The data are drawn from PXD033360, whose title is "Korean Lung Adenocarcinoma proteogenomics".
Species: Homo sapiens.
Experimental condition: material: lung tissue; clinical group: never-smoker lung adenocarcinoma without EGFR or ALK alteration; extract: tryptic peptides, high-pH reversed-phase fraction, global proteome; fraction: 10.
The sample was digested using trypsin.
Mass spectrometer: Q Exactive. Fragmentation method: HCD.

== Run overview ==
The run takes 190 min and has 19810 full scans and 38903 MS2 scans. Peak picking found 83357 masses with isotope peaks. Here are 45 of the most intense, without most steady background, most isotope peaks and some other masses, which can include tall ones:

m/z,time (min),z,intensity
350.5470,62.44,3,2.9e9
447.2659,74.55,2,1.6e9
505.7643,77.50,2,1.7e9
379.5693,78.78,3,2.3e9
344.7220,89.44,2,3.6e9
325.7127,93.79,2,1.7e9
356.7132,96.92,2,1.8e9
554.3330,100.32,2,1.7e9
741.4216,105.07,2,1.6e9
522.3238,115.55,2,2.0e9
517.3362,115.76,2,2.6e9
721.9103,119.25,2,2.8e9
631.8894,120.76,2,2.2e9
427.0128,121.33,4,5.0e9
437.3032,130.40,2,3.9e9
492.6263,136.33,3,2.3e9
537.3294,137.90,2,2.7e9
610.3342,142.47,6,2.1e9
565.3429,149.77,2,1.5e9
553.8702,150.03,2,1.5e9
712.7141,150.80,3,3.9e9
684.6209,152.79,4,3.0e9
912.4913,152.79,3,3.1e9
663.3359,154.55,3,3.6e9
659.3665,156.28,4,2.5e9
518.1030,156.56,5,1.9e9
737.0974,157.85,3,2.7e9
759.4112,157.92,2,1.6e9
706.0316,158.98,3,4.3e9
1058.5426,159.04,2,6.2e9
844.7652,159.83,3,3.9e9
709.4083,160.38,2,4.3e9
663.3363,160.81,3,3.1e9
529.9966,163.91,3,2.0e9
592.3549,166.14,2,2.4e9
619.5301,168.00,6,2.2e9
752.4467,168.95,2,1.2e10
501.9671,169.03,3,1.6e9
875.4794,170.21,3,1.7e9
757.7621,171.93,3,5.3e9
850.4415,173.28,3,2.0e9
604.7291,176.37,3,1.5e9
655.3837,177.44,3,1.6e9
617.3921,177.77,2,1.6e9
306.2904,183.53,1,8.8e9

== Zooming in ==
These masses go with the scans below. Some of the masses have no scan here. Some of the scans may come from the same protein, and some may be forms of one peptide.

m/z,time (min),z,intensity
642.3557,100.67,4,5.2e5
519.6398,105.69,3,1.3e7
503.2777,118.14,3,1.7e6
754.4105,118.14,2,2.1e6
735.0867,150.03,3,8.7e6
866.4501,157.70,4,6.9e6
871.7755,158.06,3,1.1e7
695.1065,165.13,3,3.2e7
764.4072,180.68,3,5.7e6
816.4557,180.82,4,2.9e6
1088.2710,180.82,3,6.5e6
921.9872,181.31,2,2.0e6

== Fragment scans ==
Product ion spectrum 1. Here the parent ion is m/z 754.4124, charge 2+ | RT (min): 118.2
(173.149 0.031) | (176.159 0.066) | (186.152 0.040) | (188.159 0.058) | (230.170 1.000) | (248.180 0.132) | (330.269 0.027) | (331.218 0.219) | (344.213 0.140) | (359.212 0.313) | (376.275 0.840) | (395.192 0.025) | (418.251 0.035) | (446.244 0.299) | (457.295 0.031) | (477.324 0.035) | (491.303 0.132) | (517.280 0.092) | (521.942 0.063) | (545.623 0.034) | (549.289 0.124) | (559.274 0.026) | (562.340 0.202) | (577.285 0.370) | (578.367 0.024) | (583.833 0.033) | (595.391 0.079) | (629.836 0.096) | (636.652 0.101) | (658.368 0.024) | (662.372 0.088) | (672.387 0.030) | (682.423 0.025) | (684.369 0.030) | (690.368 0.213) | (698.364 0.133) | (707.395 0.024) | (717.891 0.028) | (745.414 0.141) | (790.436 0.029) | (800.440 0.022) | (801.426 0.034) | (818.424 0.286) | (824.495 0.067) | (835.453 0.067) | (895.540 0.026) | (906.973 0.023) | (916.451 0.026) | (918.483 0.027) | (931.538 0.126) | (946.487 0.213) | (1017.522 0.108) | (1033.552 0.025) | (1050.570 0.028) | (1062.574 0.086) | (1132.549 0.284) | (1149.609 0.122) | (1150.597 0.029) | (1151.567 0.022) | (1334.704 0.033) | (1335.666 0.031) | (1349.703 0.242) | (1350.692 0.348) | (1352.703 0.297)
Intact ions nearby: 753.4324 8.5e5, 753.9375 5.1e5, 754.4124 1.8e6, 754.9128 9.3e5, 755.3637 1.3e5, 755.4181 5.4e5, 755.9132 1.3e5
Candidate: [+229.1629]-ESMLQQADK[+229.1629]
Match confidence: confident, 99%
What each peak is:
230.170  cleaved tag
376.275  y1
577.285  b3
359.212  b1
446.244  b2
818.424  b5
1132.549  b8
331.218  a1
690.368  b4
946.487  b6
562.340  y3
745.414  precursor-H2O(2+)
491.303  y2
931.538  y6
549.289  a3
1149.609  y8
1017.522  b7
662.372  a4
1062.574  y7
418.251  a2
801.426  y5-NH3
672.387  y4-H2O
790.436  a5
559.274  b3-H2O
800.440  y5-H2O

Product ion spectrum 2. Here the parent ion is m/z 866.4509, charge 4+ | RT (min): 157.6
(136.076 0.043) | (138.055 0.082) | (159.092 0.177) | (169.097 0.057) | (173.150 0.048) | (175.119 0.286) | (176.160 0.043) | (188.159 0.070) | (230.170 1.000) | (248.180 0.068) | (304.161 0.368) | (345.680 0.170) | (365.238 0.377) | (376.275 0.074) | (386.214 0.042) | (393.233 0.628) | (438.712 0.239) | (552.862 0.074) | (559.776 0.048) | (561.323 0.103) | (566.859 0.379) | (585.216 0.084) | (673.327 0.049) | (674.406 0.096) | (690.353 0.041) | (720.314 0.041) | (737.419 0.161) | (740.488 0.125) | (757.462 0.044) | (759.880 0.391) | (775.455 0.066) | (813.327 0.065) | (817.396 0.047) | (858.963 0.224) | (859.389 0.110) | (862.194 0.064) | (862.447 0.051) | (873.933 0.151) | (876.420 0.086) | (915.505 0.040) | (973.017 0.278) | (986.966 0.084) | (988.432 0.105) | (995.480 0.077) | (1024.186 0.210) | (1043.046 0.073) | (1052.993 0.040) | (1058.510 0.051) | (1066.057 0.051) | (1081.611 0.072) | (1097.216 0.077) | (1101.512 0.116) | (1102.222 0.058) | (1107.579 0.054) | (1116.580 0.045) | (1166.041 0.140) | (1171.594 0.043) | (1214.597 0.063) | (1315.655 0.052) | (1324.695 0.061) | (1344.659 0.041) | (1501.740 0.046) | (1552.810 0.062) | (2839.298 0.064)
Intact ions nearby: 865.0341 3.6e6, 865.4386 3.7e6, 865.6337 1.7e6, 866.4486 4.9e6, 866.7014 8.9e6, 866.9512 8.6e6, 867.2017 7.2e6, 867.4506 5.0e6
Candidate: [+229.1629]-YPALTK[+229.1629]PEN[+0.9840]QDIDWTLLEGETREER
Match confidence: confident, 98%
What each peak is:
230.170  cleaved tag
393.233  b1
759.880  y12(2+)
566.859  b6(2+)
365.238  a1
304.161  y2
175.119  y1
973.017  b13(2+)
438.712  y7(2+)
858.963  b11(2+)
1024.186  y24(3+)
159.092  W immonium
345.680  y5(2+)
737.419  b9(2+)
873.933  y14(2+)
1166.041  y19(2+)
740.488  int(PALTK[+229.1629])
1101.512  y9-NH3
859.389  y7-NH3
988.432  y8-NH3
561.323  b3
674.406  b4
876.420  y7
986.966  y16-NH3(2+)
585.216  int(PEN[+0.9840]QD)
995.480  y16(2+)
775.455  b5
862.194  precursor-NH3(4+)
1214.597  y10-NH3
169.097  int(PA)
1107.579  b15-H2O(2+)
1315.655  y11-NH3
1066.057  b14(2+)
862.447  precursor-NH3(4+) isotope
673.327  y5-NH3
559.776  y9(2+)
817.396  y13(2+)
1116.580  b15(2+)
136.076  Y immonium
1344.659  y20(2+)
690.353  y5
915.505  b12(2+)
1052.993  y17(2+)

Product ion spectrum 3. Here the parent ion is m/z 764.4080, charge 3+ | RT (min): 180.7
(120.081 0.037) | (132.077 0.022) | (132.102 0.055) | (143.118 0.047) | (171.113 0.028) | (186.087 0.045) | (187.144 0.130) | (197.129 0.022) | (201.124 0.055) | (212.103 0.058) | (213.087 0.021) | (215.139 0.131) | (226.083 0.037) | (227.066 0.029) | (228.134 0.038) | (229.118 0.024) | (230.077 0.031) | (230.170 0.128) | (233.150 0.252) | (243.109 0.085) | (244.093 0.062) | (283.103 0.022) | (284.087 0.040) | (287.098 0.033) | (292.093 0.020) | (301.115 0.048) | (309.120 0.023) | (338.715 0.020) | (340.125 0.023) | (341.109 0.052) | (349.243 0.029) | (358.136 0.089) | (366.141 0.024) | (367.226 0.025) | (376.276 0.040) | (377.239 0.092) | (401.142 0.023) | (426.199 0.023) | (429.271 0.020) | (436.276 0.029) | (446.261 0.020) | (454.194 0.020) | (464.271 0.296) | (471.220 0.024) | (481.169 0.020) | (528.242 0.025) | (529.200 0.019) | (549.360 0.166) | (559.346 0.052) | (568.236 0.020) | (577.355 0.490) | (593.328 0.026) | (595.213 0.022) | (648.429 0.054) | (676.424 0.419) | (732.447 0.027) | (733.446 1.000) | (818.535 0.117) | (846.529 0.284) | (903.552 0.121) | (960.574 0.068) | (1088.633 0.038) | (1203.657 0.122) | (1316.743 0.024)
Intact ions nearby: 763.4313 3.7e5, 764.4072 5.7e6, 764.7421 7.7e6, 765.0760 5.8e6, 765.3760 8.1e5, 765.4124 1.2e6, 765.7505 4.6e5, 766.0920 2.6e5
Candidate: [+229.1629]-FSLVGIGGQDLNDGNQTLTL
Match confidence: confident, 99%
What each peak is:
733.446  b5
577.355  b3
676.424  b4
464.271  b2
846.529  b6
233.150  y2
549.360  a3
215.139  y2-H2O
230.170  cleaved tag
1203.657  b10
903.552  b7
818.535  a6
377.239  b1
358.136  int(GGQD)
243.109  int(NQ)
960.574  b8
244.093  int(QD)
201.124  int(SL)
132.102  y1
648.429  a4
559.346  b3-H2O
301.115  int(GQD)
143.118  int(GI-CO)
186.087  int(GQ)
228.134  int(LN)
1088.633  b9
120.081  F immonium
287.098  int(NDG)
230.077  int(ND)
349.243  a1
436.276  a2
171.113  int(GI)
1316.743  b11
471.220  int(QDLN)
229.118  int(DL)
401.142  int(NDGN)
429.271  y4-H2O
446.261  b2-H2O

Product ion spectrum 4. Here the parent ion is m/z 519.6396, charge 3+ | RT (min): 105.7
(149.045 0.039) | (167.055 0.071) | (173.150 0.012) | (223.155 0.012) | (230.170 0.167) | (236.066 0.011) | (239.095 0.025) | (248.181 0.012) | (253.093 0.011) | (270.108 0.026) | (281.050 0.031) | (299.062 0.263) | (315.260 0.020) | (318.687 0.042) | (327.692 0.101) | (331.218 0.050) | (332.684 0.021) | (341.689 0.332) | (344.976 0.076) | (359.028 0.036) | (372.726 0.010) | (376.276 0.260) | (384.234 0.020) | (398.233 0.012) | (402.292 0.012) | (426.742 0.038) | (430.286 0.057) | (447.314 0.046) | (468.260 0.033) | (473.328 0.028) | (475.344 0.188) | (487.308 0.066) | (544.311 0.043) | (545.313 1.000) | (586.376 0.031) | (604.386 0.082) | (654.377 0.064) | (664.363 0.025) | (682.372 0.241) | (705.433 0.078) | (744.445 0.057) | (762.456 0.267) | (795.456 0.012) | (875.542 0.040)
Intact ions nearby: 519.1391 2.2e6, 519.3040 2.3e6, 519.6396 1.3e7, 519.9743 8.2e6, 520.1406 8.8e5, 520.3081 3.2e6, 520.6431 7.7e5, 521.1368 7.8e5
Candidate: [+229.1629]-TVDHLGTEVK[+229.1629]
Match confidence: confident, 99%
What each peak is:
545.313  b3
341.689  b4(2+)
762.456  y5
376.276  y1
682.372  b4
475.344  y2
230.170  cleaved tag
604.386  y3
705.433  y4
654.377  a4
430.286  b2
744.445  y5-H2O
331.218  b1
875.542  y6
426.742  b6(2+)
468.260  b7-H2O(2+)
586.376  y3-H2O
664.363  b4-H2O
332.684  b4-H2O(2+)
402.292  a2
398.233  b5(2+)
795.456  b5
253.093  int(DH)
372.726  y5-H2O(2+)

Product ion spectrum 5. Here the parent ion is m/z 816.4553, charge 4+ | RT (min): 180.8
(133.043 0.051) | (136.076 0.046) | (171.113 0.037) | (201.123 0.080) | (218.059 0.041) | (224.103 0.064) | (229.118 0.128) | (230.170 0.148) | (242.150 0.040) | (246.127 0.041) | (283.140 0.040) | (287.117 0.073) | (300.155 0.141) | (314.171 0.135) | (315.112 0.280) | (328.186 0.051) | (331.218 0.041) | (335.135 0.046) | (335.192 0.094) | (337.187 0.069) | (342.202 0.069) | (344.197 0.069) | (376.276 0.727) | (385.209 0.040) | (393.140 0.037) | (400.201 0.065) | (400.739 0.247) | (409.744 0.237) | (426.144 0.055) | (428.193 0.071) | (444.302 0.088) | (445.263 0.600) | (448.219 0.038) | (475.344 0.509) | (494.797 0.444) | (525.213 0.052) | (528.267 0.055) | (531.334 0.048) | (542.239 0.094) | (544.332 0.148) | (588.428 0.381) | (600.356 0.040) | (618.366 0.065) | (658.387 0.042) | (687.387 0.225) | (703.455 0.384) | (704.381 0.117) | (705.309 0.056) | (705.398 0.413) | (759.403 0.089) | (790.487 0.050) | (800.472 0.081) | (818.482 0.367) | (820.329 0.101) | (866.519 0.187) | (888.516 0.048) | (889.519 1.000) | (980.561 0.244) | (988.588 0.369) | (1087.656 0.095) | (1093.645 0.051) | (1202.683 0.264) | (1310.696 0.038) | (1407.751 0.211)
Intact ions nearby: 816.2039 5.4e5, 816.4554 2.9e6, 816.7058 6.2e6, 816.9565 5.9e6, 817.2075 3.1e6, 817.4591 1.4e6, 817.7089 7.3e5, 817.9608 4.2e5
Candidate: [+229.1629]-TISSSLAVVDLIDAIQPGC[+57.0215]INYDLVK[+229.1629]
Match confidence: confident, 99%
What each peak is:
889.519  b7
376.276  y1
475.344  y2
705.398  b5
703.455  y4
588.428  y3
988.588  b8
818.482  b6
315.112  int(PGC[+57.0215])
1202.683  b10
980.561  y6
687.387  b5-H2O
1407.751  y10
866.519  y5
230.170  cleaved tag
300.155  int(IDA)
314.171  int(VVD)
229.118  int(DL)
704.381  y10(2+)
1087.656  b9
542.239  int(PGC[+57.0215]IN)
759.403  y11-H2O(2+)
444.302  b2
800.472  b6-H2O
201.123  int(IS)
428.193  int(PGC[+57.0215]I)
342.202  int(DLI)
618.366  b4
133.043  C(cam) immonium
1093.645  y7
328.186  int(VDL)
790.487  a6
531.334  b3
136.076  Y immonium
218.059  int(GC[+57.0215])
331.218  b1
242.150  int(IQ)
600.356  b4-H2O
283.140  int(QPG)
385.209  int(AVVD)
1310.696  y9
171.113  int(AV)
393.140  int(NYD)

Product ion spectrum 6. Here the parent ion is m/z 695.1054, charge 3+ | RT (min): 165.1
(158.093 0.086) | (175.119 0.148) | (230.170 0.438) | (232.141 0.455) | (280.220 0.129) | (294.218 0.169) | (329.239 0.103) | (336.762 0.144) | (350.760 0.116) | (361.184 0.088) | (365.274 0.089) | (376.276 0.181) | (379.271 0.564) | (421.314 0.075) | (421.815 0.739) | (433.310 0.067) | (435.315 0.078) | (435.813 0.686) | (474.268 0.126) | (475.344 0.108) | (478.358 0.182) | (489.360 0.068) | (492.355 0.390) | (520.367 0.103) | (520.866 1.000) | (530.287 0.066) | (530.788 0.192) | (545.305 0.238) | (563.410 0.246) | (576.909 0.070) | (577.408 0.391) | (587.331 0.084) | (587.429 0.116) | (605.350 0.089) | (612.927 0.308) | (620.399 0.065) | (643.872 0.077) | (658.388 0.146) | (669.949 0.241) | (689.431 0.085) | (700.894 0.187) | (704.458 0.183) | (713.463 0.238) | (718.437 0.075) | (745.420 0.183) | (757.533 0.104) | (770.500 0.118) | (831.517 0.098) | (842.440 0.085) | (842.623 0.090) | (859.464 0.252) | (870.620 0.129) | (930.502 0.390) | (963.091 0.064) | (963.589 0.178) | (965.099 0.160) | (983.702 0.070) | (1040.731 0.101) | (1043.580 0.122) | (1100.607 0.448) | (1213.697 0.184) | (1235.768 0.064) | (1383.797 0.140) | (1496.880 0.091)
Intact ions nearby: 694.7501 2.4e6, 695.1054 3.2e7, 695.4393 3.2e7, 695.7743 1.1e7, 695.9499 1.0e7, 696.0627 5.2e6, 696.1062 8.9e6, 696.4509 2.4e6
Candidate: [+229.1629]-K[+229.1629]LGLLGLANSLAIEGR
Match confidence: confident, 99%
What each peak is:
520.866  b6(2+)
435.813  b4(2+)
379.271  b3(2+)
232.141  y2
1100.607  y11
230.170  cleaved tag
577.408  b7(2+)
930.502  y9
492.355  b5(2+)
612.927  b8(2+)
859.464  y8
669.949  b9(2+)
713.463  b10(2+)
545.305  y5
1213.697  y12
745.420  y7
704.458  b10-H2O(2+)
294.218  b1(2+)
175.119  y1
658.388  y6
1383.797  y14
870.620  b4
474.268  y4
1043.580  y10
350.760  b2(2+)
587.429  b1
757.533  b3
1040.731  b6
1496.880  y15
842.623  a4
361.184  y3
158.093  y1-NH3
842.440  y8-NH3
689.431  precursor-NH3(3+)
983.702  b5

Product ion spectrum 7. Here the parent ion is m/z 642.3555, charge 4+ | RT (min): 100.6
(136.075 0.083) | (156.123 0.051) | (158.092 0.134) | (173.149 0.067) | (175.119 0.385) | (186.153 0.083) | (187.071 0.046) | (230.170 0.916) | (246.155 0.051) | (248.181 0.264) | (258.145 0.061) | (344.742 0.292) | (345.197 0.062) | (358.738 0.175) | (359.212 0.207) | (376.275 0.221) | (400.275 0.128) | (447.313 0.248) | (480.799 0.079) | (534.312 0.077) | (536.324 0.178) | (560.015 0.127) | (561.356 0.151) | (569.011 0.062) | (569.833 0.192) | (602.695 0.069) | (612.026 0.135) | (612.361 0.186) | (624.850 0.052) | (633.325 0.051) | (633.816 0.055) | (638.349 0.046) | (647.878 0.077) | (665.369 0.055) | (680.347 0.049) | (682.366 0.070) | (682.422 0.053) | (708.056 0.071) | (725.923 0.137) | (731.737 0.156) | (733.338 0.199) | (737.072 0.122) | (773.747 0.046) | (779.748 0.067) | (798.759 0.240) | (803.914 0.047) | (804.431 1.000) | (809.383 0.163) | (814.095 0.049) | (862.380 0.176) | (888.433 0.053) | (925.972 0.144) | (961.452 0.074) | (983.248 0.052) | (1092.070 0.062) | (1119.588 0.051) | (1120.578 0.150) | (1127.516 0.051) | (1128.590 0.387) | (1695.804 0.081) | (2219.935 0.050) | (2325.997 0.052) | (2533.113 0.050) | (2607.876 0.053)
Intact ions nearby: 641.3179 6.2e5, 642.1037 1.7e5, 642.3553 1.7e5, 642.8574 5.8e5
Candidate: [+229.1629]-EK[+229.1629]PFSNSK[+229.1629]VEC[+57.0215]QAQAR
Match confidence: confident, 99%
What each peak is:
230.170  cleaved tag
175.119  y1
359.212  b1
733.338  y6
612.361  b10(3+) isotope
862.380  y7
358.738  b2(2+)
731.737  b13(3+)
925.972  y14(2+)
612.026  b10(3+)
158.092  y1-NH3
480.799  b4(2+)
961.452  y8
708.056  b12(3+)
569.011  b9(3+)
665.369  b11(3+)
624.850  b7(2+)
246.155  y2
803.914  y12(2+)

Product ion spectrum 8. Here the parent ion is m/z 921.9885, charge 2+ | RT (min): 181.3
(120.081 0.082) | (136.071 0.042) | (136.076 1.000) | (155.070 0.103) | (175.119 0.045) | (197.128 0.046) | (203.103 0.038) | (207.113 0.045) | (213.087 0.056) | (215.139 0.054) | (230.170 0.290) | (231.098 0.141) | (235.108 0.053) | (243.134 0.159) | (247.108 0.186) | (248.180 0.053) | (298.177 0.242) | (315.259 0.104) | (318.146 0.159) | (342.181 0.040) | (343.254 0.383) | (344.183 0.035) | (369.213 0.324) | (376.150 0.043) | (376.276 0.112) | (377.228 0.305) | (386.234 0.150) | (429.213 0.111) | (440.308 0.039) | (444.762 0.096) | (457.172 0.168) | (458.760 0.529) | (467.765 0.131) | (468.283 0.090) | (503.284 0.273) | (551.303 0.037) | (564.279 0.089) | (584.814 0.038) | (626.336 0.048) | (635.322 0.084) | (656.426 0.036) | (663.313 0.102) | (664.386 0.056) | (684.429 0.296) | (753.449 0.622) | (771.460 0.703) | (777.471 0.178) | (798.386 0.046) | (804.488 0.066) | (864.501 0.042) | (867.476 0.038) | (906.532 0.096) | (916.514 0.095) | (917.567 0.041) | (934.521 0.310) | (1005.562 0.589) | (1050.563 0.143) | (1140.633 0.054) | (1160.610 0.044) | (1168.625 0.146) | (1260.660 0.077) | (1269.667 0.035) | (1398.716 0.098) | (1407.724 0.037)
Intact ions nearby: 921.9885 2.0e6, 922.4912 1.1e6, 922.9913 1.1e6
Candidate: [+229.1629]-LPPFSYAYTELEAI
Match confidence: confident, 98%
What each peak is:
136.076  Y immonium
771.460  b5
753.449  b5-H2O
1005.562  b7
343.254  b1
934.521  b6
684.429  b4
230.170  cleaved tag
243.134  int(EL)
1168.625  b8
231.098  int(TE)
429.213  int(PPFS)
315.259  a1
663.313  int(PPFSYA)
1398.716  b10
906.532  a6
916.514  b6-H2O
120.081  F immonium
213.087  int(TE-H2O)
1140.633  a8
215.139  int(EL-CO)
235.108  int(FS)
207.113  int(FS-CO)
342.181  int(PPF)
440.308  b2
203.103  int(TE-CO)
344.183  int(TEL)
1269.667  b9

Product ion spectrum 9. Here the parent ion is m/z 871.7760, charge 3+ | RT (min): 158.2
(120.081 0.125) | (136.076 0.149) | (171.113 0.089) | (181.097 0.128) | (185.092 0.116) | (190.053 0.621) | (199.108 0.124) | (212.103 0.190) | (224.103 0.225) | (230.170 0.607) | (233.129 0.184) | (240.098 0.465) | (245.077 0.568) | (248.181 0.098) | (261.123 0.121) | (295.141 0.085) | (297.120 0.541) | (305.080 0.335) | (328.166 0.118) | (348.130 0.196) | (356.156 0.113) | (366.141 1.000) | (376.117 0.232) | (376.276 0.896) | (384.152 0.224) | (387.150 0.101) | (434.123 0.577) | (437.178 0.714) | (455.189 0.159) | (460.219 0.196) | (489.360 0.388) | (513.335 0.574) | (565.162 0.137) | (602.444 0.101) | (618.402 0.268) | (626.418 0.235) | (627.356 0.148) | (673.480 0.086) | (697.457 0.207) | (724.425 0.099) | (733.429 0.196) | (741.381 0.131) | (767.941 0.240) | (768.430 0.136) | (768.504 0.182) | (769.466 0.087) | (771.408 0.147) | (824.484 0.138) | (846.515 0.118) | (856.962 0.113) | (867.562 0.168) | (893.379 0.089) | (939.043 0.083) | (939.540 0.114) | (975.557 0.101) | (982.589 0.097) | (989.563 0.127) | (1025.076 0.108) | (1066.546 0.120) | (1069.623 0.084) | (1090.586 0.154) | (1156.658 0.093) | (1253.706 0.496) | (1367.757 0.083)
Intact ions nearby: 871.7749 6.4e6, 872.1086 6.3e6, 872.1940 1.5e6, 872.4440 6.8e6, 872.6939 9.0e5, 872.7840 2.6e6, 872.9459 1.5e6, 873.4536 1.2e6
Candidate: [+42.0106]-M[+15.9949]DEMATTQISK[+229.1629]DELDELK[+229.1629]
Match confidence: confident, 99%
What each peak is:
376.276  y1
190.053  b1
230.170  cleaved tag
434.123  b3
489.360  y2
305.080  b2
618.402  y3
767.941  y9(2+)
376.117  int(DEM)
733.429  y4
1090.586  y7
824.484  y10(2+)
565.162  b4
989.563  y13(2+)
846.515  y5
939.540  y12(2+) isotope
1025.076  y14(2+)
975.557  y6
724.425  y8(2+)
939.043  y12(2+)

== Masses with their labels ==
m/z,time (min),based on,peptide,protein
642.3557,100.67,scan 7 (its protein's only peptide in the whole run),[+229.1629]-EK[+229.1629]PFSNSK[+229.1629]VEC[+57.0215]QAQAR,SP100 (rests on one peptide)
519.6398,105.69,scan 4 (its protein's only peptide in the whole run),[+229.1629]-TVDHLGTEVK[+229.1629],PLAC9 (rests on one peptide)
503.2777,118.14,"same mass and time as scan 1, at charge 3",[+229.1629]-ESMLQQADK[+229.1629],PLS3
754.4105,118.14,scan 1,[+229.1629]-ESMLQQADK[+229.1629],PLS3
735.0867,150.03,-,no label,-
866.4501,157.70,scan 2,[+229.1629]-YPALTK[+229.1629]PEN[+0.9840]QDIDWTLLEGETREER,PLS3
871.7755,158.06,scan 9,[+42.0106]-M[+15.9949]DEMATTQISK[+229.1629]DELDELK[+229.1629],PLS3
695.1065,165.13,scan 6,[+229.1629]-K[+229.1629]LGLLGLANSLAIEGR,HSD17B4
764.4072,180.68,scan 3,[+229.1629]-FSLVGIGGQDLNDGNQTLTL,PLS3
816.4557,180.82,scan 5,[+229.1629]-TISSSLAVVDLIDAIQPGC[+57.0215]INYDLVK[+229.1629],PLS3
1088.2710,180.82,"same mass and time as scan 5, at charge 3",[+229.1629]-TISSSLAVVDLIDAIQPGC[+57.0215]INYDLVK[+229.1629],PLS3
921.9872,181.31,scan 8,[+229.1629]-LPPFSYAYTELEAI,HSD17B4

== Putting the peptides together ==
- Scans 1, 2, 3, 5 and 9: 5 peptides of Plastin-3 (PLS3, P13797). These scans cover residues 1-18, 338-346, 377-401, 476-495 and 548-573 of its 630 residues.
- Scans 6 and 8: 2 peptides of Peroxisomal multifunctional enzyme type 2 (HSD17B4, P51659). These scans cover residues 168-183 and 332-345 of its 736 residues.